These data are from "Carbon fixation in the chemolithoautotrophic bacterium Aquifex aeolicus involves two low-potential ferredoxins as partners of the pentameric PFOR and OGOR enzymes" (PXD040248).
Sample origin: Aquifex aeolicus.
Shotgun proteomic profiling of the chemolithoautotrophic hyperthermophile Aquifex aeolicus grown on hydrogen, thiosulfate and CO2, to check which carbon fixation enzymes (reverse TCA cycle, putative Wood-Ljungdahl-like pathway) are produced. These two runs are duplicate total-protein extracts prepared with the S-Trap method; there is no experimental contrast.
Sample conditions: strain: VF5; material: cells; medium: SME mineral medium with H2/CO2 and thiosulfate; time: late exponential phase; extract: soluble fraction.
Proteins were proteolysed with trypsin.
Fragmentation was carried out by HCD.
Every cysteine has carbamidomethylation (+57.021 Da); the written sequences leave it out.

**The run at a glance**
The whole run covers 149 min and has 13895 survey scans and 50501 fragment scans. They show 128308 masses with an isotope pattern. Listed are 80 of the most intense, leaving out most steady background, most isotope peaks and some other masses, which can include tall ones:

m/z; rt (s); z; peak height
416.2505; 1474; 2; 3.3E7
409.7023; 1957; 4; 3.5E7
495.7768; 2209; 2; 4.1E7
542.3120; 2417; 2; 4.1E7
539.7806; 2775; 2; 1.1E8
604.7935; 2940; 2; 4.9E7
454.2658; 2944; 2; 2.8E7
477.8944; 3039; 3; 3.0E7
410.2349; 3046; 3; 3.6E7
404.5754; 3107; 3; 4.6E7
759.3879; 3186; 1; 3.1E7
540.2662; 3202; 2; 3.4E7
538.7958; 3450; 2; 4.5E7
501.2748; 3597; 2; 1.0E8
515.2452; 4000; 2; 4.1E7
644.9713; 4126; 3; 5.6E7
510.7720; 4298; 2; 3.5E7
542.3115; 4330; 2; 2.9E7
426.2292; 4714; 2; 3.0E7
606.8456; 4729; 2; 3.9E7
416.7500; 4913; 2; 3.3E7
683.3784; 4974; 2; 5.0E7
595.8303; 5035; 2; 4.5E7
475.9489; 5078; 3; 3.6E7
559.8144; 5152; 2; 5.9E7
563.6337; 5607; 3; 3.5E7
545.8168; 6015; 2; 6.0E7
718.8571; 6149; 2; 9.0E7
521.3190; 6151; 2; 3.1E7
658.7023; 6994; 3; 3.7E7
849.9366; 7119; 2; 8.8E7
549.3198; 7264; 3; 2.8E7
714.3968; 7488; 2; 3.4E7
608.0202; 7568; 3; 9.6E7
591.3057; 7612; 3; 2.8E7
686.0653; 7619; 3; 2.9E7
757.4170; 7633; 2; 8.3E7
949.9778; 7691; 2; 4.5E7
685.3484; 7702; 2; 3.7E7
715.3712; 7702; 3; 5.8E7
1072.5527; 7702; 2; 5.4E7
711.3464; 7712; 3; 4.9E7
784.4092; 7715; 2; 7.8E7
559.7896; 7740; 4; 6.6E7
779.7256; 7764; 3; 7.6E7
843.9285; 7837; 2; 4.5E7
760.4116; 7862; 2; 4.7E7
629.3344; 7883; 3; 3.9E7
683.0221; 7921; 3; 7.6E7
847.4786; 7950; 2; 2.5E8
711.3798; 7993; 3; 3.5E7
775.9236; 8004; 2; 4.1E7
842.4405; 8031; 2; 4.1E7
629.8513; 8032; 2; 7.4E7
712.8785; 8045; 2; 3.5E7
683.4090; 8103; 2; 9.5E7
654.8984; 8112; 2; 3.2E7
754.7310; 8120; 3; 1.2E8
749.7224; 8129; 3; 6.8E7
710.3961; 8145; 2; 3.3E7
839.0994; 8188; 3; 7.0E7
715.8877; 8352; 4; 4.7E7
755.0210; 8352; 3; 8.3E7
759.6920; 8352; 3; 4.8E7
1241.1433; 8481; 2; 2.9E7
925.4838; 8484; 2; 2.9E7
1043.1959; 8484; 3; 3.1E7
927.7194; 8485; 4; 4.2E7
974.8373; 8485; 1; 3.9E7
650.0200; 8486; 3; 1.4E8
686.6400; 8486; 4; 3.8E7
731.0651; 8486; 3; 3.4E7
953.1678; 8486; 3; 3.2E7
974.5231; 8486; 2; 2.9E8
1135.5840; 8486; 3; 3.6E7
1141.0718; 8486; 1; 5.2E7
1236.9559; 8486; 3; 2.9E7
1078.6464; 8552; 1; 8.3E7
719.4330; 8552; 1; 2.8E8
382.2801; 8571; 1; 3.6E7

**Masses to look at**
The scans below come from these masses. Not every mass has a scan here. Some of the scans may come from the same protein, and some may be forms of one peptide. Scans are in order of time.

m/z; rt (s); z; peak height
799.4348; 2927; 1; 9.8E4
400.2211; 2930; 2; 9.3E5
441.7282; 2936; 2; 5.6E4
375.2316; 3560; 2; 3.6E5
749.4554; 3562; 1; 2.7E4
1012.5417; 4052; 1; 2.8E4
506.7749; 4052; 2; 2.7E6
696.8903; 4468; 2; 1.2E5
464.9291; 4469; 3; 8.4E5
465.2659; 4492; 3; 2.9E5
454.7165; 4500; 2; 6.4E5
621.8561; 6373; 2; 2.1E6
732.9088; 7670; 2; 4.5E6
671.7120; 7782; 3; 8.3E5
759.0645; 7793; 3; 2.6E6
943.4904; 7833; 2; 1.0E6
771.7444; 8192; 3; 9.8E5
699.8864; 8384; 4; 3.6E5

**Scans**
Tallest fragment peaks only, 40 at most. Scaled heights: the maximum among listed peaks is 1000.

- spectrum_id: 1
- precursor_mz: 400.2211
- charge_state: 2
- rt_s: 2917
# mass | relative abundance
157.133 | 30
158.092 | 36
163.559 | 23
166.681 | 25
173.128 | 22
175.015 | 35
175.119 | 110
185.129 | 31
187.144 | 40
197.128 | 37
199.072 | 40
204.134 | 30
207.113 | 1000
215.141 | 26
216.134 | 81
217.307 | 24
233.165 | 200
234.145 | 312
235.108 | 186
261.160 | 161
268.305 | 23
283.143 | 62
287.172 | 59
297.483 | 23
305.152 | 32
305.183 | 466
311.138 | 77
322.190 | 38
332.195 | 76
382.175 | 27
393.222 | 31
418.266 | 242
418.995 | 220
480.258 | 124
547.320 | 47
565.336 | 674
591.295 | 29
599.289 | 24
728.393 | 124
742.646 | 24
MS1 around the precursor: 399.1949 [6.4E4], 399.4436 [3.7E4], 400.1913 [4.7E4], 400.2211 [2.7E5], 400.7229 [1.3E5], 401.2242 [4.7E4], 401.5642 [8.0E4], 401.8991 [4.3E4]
Fragment ions: 157.133 int(IA-CO) | 185.129 int(IA) | 207.113 a2 | 216.134 y2-H2O | 233.165 int(FI-CO) | 234.145 y2 | 235.108 b2 | 261.160 int(FI) | 283.143 int(YF-CO) | 287.172 y3-H2O | 305.183 y3 | 311.138 int(YF) | 332.195 int(FIA) | 382.175 b3 | 418.266 y4 | 547.320 y5-H2O | 565.336 y5 | 728.393 y6
Peptide candidates:
1. AYFIASK: 99%
Protein: Glutamine--fructose-6-phosphate aminotransferase [isomerizing] (glmS, O66648)

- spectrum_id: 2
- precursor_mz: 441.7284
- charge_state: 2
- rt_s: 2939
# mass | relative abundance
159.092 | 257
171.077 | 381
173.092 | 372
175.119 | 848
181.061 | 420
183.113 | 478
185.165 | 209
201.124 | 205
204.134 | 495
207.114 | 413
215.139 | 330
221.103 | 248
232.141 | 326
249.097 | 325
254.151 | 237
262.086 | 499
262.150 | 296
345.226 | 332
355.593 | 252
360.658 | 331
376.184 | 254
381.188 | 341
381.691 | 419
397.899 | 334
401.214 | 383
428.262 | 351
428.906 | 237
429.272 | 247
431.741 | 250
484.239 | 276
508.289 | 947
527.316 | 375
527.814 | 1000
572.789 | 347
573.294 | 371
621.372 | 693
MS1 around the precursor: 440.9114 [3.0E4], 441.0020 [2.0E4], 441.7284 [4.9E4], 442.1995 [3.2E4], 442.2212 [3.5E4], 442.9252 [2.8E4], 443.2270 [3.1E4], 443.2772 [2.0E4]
Fragment ions: 175.119 y1 | 232.141 y2 | 262.086 b2 | 345.226 y3 | 508.289 y4 | 621.372 y5
Peptide candidates:
1. NM[+15.9949]LYLGR: 99%
Protein: Glutamine--fructose-6-phosphate aminotransferase [isomerizing] (glmS, O66648)

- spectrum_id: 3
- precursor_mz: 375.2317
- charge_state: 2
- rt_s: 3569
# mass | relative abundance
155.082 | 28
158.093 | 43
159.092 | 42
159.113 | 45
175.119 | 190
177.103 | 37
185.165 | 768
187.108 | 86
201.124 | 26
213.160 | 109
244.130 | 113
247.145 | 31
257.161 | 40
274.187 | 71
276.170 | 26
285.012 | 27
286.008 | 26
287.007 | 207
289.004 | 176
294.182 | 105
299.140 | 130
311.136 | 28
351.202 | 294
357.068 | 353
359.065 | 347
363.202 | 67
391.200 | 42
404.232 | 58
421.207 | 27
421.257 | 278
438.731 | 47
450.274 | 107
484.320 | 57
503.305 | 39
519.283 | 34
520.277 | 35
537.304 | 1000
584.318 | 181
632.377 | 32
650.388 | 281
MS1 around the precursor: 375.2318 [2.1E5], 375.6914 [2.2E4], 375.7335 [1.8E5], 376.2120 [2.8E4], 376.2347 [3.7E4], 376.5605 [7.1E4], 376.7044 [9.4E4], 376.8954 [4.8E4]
Fragment ions: 159.113 int(SV-CO) | 185.165 a2 | 187.108 int(SV) | 201.124 int(IS) | 213.160 b2 | 244.130 int(SVG) | 276.170 y2-H2O | 294.182 y2 | 351.202 y3 | 391.200 int(SVGF) | 450.274 y4 | 520.277 y5-NH3 | 537.304 y5 | 632.377 y6-H2O | 650.388 y6
Peptide candidates:
1. VISVGFK: 99%
Protein: Glutamine--fructose-6-phosphate aminotransferase [isomerizing] (glmS, O66648)

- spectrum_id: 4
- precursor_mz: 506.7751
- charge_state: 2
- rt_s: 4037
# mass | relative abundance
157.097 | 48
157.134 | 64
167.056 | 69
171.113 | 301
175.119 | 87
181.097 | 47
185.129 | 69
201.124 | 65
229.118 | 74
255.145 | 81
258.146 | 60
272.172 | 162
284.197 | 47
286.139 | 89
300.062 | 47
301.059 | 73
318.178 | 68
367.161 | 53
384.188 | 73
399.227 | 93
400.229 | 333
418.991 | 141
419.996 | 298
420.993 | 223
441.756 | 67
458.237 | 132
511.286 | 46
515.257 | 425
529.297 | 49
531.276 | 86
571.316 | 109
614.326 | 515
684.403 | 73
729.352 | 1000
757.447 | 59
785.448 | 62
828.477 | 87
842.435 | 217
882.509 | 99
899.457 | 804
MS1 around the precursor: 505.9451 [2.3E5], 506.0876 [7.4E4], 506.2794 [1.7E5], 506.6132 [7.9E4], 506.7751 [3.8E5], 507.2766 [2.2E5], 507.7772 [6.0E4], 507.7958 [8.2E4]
Fragment ions: 171.113 b2 | 175.119 y1 | 201.124 int(LD-CO) | 229.118 int(LD) | 255.145 y2-NH3 | 272.172 y2 | 284.197 b3 | 286.139 int(GLD) | 399.227 b4 | 400.229 y3 | 515.257 y4 | 614.326 y5 | 729.352 y6 | 842.435 y7 | 899.457 y8
Peptide candidates:
1. LGLDVDQPR: 99%
Protein: Glutamine--fructose-6-phosphate aminotransferase [isomerizing] (glmS, O66648)

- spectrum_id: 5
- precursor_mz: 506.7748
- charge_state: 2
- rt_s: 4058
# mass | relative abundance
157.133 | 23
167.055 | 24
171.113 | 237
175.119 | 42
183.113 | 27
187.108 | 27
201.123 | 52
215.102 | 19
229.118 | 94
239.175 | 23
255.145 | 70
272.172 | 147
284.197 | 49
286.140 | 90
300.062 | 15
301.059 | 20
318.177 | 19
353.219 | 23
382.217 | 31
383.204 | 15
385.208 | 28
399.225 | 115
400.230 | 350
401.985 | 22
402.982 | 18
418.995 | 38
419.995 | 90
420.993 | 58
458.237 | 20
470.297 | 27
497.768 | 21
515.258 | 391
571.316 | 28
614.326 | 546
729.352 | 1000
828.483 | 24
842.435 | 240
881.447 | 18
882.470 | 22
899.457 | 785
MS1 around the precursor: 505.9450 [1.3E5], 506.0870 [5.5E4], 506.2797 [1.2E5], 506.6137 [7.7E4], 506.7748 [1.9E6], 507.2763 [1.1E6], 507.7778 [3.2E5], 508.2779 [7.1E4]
Same precursor as scan 4 and at about the same time. Recurring here: that scan's y1, y2, y3, y4, y5, y6, y7 and y8.
Fragment ions: 171.113 b2 | 175.119 y1 | 187.108 int(DV-CO) | 201.123 int(LD-CO) | 215.102 int(DV) | 229.118 int(LD) | 255.145 y2-NH3 | 272.172 y2 | 284.197 b3 | 286.140 int(GLD) | 382.217 y3-H2O | 383.204 y3-NH3 | 385.208 int(GLDV) | 399.225 b4 | 400.230 y3 | 497.768 parent-H2O++ | 515.258 y4 | 614.326 y5 | 729.352 y6 | 842.435 y7 | 881.447 y8-H2O | 899.457 y8
Peptide candidates:
1. LGLDVDQPR: 99%
Protein: Glutamine--fructose-6-phosphate aminotransferase [isomerizing] (glmS, O66648)

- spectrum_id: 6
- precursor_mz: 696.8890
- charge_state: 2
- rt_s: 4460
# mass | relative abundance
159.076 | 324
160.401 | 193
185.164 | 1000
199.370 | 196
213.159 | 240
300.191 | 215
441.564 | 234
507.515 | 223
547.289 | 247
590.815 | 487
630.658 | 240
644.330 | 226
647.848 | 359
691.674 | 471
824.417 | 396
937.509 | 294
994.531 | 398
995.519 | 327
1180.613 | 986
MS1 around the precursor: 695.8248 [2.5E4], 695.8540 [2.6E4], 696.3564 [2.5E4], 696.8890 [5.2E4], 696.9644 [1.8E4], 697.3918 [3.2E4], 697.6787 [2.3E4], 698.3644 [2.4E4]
Against scan 3, the neutral mass is about 643.31 Da heavier. Recurring here: scan 3's b2. Moved by the same mass: that scan's y2 to 937.509 (y8 here), y3 to 994.531 (y9 here), y5 to 1180.613 (y11 here).
Fragment ions: 185.164 a2 | 213.159 b2 | 300.191 b3 | 547.289 y10++ | 590.815 y11++ | 644.330 y6-H2O | 937.509 y8 | 994.531 y9 | 1180.613 y11
Peptide candidates:
1. VISVGFKGDETLK: 90%
Protein: Glutamine--fructose-6-phosphate aminotransferase [isomerizing] (glmS, O66648)

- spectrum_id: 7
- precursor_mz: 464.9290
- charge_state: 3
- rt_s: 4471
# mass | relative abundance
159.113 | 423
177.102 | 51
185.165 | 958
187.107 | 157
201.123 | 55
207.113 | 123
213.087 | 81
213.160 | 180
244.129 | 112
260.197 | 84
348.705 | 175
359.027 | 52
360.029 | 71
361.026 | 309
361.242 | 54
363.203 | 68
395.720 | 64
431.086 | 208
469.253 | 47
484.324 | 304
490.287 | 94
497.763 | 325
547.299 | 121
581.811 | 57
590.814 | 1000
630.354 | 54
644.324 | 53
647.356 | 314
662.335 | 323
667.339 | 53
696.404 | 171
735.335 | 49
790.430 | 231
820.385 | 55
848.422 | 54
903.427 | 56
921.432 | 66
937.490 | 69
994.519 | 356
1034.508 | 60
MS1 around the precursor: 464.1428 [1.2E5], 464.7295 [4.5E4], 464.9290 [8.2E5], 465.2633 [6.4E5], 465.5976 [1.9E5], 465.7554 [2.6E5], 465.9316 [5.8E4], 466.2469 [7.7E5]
Same neutral mass as scan 6, in a different charge state and at about the same time. The peaks in common include that scan's b2, y8, y9, y10++ and y11++.
Fragment ions: 159.113 int(SV-CO) | 185.165 a2 | 187.107 int(SV) | 201.123 int(IS) | 213.160 b2 | 244.129 int(SVG) | 260.197 y2 | 361.242 y3 | 395.720 y7++ | 469.253 y8++ | 490.287 y4 | 497.763 y9++ | 547.299 y10++ | 581.811 y11-H2O++ | 590.814 y11++ | 644.324 y6-H2O | 647.356 y12++ | 662.335 y6 | 790.430 y7 | 937.490 y8 | 994.519 y9
Peptide candidates:
1. VISVGFKGDETLK: 99%
Protein: Glutamine--fructose-6-phosphate aminotransferase [isomerizing] (glmS, O66648)

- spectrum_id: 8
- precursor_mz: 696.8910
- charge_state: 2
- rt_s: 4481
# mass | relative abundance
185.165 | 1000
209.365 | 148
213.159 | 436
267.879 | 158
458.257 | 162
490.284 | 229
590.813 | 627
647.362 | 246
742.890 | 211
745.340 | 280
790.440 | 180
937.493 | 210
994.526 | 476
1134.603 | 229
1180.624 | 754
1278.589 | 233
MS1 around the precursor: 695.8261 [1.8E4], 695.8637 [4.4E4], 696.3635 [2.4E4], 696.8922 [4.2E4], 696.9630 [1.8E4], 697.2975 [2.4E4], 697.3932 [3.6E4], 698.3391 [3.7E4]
The same neutral mass as scan 7, at another charge and at about the same time. Recurring here: that scan's b2, y4, y7, y8, y9, y11++ and y12++.
Fragment ions: 185.165 a2 | 213.159 b2 | 490.284 y4 | 590.813 y11++ | 647.362 y12++ | 790.440 y7 | 937.493 y8 | 994.526 y9 | 1180.624 y11
Peptide candidates:
1. VISVGFKGDETLK: 99%
Protein: Glutamine--fructose-6-phosphate aminotransferase [isomerizing] (glmS, O66648)

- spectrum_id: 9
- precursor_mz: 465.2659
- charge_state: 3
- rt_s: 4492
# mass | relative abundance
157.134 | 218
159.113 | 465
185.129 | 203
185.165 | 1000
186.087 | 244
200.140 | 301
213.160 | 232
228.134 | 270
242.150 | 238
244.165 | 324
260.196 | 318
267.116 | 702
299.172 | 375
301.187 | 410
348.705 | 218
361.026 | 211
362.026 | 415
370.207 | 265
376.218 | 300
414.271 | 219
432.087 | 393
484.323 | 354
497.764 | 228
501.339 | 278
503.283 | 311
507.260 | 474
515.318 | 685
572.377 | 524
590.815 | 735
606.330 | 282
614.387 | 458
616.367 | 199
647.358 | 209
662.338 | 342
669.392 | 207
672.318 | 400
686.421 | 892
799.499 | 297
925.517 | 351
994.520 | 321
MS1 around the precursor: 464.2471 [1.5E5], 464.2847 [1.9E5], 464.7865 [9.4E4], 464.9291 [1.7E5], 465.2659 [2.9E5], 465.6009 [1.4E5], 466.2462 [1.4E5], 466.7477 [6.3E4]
Fragment ions: 185.165 a2 | 213.160 b2 | 260.196 y2 | 497.764 y9++ | 590.815 y11++ | 647.358 y12++ | 662.338 y6 | 994.520 y9
Peptide candidates:
1. VISVGFKGDETLK picked at isotope +1: 70%
Protein: Glutamine--fructose-6-phosphate aminotransferase [isomerizing] (glmS, O66648), if the peptide is right

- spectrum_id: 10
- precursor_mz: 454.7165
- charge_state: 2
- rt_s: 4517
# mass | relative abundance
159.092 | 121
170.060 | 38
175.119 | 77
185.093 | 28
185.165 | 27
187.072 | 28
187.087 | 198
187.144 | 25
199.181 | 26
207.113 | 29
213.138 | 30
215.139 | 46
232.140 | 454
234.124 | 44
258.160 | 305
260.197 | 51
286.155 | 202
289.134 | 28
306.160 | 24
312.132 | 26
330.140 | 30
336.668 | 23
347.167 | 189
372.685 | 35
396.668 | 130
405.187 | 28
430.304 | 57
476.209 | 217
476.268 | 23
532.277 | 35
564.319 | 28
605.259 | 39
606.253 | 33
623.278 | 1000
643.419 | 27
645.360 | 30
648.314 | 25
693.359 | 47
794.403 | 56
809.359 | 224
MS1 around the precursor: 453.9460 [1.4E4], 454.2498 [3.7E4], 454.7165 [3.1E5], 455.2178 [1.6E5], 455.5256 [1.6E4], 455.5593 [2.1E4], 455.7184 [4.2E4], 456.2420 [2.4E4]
Fragment ions: -
Peptide candidates: unassigned

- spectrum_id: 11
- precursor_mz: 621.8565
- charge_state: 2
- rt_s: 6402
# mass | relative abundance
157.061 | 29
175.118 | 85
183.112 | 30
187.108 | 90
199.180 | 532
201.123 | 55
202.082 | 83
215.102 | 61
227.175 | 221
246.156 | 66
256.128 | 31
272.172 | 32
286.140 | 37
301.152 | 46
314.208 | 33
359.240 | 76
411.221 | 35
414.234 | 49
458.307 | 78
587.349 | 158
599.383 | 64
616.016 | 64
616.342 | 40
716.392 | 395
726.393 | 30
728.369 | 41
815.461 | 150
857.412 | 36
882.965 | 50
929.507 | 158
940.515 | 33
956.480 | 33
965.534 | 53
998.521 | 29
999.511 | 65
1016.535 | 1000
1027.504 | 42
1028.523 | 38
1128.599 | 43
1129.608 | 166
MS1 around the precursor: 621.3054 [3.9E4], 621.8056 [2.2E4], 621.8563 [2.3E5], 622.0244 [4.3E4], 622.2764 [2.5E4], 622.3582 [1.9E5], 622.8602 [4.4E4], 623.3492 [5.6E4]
Fragment ions: 175.118 y1 | 183.112 int(LS-H2O) | 199.180 a2 | 201.123 int(LS) | 202.082 int(SN) | 227.175 b2 | 246.156 y2 | 301.152 int(SNV) | 314.208 b3 | 359.240 y3 | 411.221 b4-NH3 | 414.234 int(LSNV) | 458.307 y4 | 587.349 y5 | 716.392 y6 | 815.461 y7 | 929.507 y8 | 998.521 y9-H2O | 999.511 y9-NH3 | 1016.535 y9
Peptide candidates:
1. ILSNVEEVLAR: 99%
Protein: Glutamine--fructose-6-phosphate aminotransferase [isomerizing] (glmS, O66648)

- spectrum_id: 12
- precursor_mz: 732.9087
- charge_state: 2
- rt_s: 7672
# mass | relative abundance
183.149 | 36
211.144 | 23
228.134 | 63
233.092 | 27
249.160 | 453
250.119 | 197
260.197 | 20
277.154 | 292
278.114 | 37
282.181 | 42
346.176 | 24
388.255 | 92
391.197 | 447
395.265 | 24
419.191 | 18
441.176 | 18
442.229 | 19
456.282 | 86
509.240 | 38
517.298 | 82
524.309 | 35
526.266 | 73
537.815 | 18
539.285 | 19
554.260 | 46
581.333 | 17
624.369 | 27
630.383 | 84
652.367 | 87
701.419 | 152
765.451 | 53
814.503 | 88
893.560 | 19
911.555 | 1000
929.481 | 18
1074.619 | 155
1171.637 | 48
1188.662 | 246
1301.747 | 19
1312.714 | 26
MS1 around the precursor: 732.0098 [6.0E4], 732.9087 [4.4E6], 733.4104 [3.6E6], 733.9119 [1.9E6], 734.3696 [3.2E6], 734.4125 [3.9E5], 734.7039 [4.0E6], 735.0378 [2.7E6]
Fragment ions: 183.149 int(PI-CO) | 211.144 int(PI) | 228.134 int(LN) | 249.160 a2 | 250.119 int(NY-CO) | 260.197 y2 | 277.154 b2 | 278.114 int(NY) | 282.181 int(PIA) | 388.255 y4 | 391.197 b3 | 395.265 int(PIAL) | 456.282 y9++ | 517.298 y5 | 524.309 int(PIALE) | 526.266 a4 | 537.815 y10++ | 554.260 b4 | 581.333 int(PIALEG) | 630.383 y6 | 701.419 y7 | 814.503 y8 | 911.555 y9 | 1074.619 y10 | 1171.637 y11-NH3 | 1188.662 y11 | 1301.747 y12
Peptide candidates:
1. YLNYPIALEGALK: 99%
Protein: Glutamine--fructose-6-phosphate aminotransferase [isomerizing] (glmS, O66648)

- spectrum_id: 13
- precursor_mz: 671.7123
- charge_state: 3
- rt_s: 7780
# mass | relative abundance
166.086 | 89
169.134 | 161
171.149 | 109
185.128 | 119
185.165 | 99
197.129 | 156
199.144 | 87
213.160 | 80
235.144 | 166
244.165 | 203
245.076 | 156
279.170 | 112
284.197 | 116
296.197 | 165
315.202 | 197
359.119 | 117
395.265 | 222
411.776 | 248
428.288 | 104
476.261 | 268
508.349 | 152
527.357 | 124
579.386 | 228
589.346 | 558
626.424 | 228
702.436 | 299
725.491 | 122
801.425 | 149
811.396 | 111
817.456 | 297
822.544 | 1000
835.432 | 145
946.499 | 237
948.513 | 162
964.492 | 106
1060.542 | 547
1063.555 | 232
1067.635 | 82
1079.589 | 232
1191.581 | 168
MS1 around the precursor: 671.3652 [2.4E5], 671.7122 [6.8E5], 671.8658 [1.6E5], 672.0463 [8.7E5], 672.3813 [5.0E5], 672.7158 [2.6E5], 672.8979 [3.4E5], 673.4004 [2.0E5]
Fragment ions: 169.134 int(PV-CO) | 171.149 int(VV-CO) | 185.128 int(IA) | 185.165 int(VI-CO) | 197.129 int(PV) | 199.144 int(VV) | 213.160 int(VI) | 244.165 y2 | 245.076 int(DE) | 284.197 int(VIA) | 296.197 int(PVV) | 315.202 y3 | 359.119 int(DEN) | 395.265 int(PIAL) | 411.776 y8++ | 428.288 y4 | 476.261 b5 | 508.349 int(PIALI) | 527.357 y5 | 579.386 int(PVVVIA) | 589.346 b6 | 626.424 y6 | 702.436 b7 | 725.491 y7 | 817.456 b8 | 822.544 y8 | 946.499 b9 | 1060.542 b10 | 1067.635 y10 | 1191.581 b11
Peptide candidates:
1. HGPIALIDENMPVVVIAPK: 99%
Protein: Glutamine--fructose-6-phosphate aminotransferase [isomerizing] (glmS, O66648)

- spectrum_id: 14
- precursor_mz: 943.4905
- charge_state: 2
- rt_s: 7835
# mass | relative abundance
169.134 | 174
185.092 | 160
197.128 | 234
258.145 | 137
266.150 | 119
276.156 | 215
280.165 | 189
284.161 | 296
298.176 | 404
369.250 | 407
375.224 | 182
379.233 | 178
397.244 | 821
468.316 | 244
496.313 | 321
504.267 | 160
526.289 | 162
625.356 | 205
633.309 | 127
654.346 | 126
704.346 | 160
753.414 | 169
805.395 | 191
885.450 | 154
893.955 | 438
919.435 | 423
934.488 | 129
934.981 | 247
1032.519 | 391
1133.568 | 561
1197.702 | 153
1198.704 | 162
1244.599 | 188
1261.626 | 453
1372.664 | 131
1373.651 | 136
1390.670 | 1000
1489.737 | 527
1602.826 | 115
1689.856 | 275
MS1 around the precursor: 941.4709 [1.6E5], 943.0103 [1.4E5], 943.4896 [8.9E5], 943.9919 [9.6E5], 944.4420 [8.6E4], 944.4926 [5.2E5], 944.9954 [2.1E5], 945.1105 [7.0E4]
Fragment ions: 169.134 a2 | 185.092 int(PS) | 197.128 b2 | 258.145 y2-H2O | 266.150 b3-H2O | 276.156 y2 | 280.165 int(PSL-H2O) | 284.161 b3 | 298.176 int(PSL) | 369.250 a4 | 375.224 y3 | 379.233 b4-H2O | 397.244 b4 | 468.316 a5 | 496.313 b5 | 504.267 y4 | 526.289 int(PSLVE) | 625.356 b6 | 633.309 y5 | 654.346 int(PSLVEQ) | 704.346 y6 | 753.414 b7 | 805.395 y7 | 885.450 y16-NH3++ | 893.955 y16++ | 919.435 y8 | 934.488 parent-H2O++ | 934.981 parent-NH3++ | 1032.519 y9 | 1133.568 y10 | 1244.599 y11-NH3 | 1261.626 y11 | 1372.664 y12-H2O | 1373.651 y12-NH3 | 1390.670 y12 | 1489.737 y13 | 1602.826 y14 | 1689.856 y15
Peptide candidates:
1. VPSLVEQTLNTAEEVEK: 99%
Protein: Glutamine--fructose-6-phosphate aminotransferase [isomerizing] (glmS, O66648)

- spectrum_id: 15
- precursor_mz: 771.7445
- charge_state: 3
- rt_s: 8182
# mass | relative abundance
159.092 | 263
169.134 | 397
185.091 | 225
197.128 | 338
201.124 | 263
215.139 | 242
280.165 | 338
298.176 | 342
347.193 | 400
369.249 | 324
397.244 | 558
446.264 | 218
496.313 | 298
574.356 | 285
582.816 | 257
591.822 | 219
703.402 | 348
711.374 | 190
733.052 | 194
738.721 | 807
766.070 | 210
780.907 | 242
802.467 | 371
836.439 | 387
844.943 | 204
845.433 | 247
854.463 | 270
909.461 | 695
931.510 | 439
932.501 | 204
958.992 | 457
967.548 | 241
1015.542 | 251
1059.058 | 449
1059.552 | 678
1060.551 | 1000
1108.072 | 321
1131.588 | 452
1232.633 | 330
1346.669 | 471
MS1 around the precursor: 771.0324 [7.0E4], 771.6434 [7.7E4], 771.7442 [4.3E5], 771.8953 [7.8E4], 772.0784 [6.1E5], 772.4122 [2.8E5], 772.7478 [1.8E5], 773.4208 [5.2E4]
Against scan 14, the neutral mass is about 427.25 Da heavier. Recurring here: scan 14's b2, b4 and b5. Moved by the same mass: that scan's y2 to 703.402 (y6 here), y3 to 802.467 (y7 here), y4 to 931.510 (y8 here), y5 to 1060.551 (y9 here), y6 to 1131.588 (y10 here).
Fragment ions: 169.134 a2 | 185.091 int(PS) | 197.128 b2 | 201.124 int(SL) | 215.139 int(TL) | 280.165 int(PSL-H2O) | 298.176 int(PSL) | 347.193 y3 | 369.249 a4 | 397.244 b4 | 446.264 y4 | 496.313 b5 | 574.356 y5 | 703.402 y6 | 738.721 y20+++ | 766.070 parent-NH3+++ | 780.907 y14++ | 802.467 y7 | 836.439 b8-H2O | 844.943 y15++ | 854.463 b8 | 909.461 y16++ | 931.510 y8 | 958.992 y17++ | 967.548 b9 | 1015.542 y18++ | 1059.058 y19++ | 1059.552 y19++ 13C | 1060.551 y9 | 1131.588 y10 | 1232.633 y11 | 1346.669 y12
Peptide candidates:
1. VPSLVEQTLNTAEEVEKVAEK: 99%
Protein: Glutamine--fructose-6-phosphate aminotransferase [isomerizing] (glmS, O66648)

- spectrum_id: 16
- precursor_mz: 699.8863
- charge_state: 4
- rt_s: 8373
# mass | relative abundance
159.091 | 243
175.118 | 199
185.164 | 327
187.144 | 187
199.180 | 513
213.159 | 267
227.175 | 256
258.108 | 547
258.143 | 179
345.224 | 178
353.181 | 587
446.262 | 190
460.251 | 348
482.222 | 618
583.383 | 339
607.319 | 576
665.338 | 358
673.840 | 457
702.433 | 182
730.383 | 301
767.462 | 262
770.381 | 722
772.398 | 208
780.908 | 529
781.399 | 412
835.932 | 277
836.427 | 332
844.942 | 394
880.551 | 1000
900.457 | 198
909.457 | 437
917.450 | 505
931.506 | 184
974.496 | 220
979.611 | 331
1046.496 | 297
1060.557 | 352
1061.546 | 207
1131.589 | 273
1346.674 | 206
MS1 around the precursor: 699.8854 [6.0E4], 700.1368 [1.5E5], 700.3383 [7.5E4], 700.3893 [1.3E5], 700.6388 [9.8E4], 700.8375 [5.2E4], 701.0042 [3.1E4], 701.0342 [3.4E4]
Relative to scan 15, the neutral mass is about 483.30 Da heavier. Recurring here: scan 15's y4, y8, y9, y10, y12, y14++, y15++ and y16++. Shifted by that mass: scan 15's b4 to 880.551 (b8 here), b5 to 979.611 (b9 here).
Fragment ions: 185.164 int(LV-CO) | 199.180 a2 | 213.159 int(LV) | 227.175 b2 | 258.108 int(EQ) | 258.143 y2-H2O | 446.262 y4 | 583.383 b5 | 665.338 y12-NH3++ | 673.840 y12++ | 730.383 y13++ | 767.462 b7 | 772.398 y14-NH3++ | 780.908 y14++ | 835.932 y15-H2O++ | 836.427 y15-NH3++ | 844.942 y15++ | 880.551 b8 | 900.457 y16-H2O++ | 909.457 y16++ | 931.506 y8 | 979.611 b9 | 1060.557 y9 | 1131.589 y10 | 1346.674 y12
Peptide candidates:
1. LLEKVPSLVEQTLNTAEEVEKVAEK: 99%
Protein: Glutamine--fructose-6-phosphate aminotransferase [isomerizing] (glmS, O66648)

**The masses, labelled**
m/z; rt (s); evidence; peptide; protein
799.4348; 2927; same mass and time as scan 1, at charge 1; AYFIASK; glmS
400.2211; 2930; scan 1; AYFIASK; glmS
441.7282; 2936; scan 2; NM[+15.9949]LYLGR; glmS
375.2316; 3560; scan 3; VISVGFK; glmS
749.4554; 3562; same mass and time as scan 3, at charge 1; VISVGFK; glmS
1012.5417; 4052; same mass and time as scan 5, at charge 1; LGLDVDQPR; glmS
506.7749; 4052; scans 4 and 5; LGLDVDQPR; glmS
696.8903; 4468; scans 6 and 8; VISVGFKGDETLK; glmS
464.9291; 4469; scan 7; VISVGFKGDETLK; glmS
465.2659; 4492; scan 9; VISVGFKGDETLK picked at isotope +1 (uncertain); glmS, if the peptide is right
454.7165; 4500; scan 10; unassigned; -
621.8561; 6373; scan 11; ILSNVEEVLAR; glmS
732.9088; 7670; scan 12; YLNYPIALEGALK; glmS
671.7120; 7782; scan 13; HGPIALIDENMPVVVIAPK; glmS
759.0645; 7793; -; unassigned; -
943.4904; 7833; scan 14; VPSLVEQTLNTAEEVEK; glmS
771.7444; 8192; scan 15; VPSLVEQTLNTAEEVEKVAEK; glmS
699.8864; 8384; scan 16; LLEKVPSLVEQTLNTAEEVEKVAEK; glmS

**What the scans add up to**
- Scans 1, 2, 3, 4, 5, 6, 7, 8, 11, 12, 13, 14, 15 and 16: 11 peptides of Glutamine--fructose-6-phosphate aminotransferase [isomerizing] (glmS, O66648). These scans cover residues 420-444, 450-469, 488-506, 513-523, 527-539 and 568-583 of its 592 residues. Scan 9 may belong here too.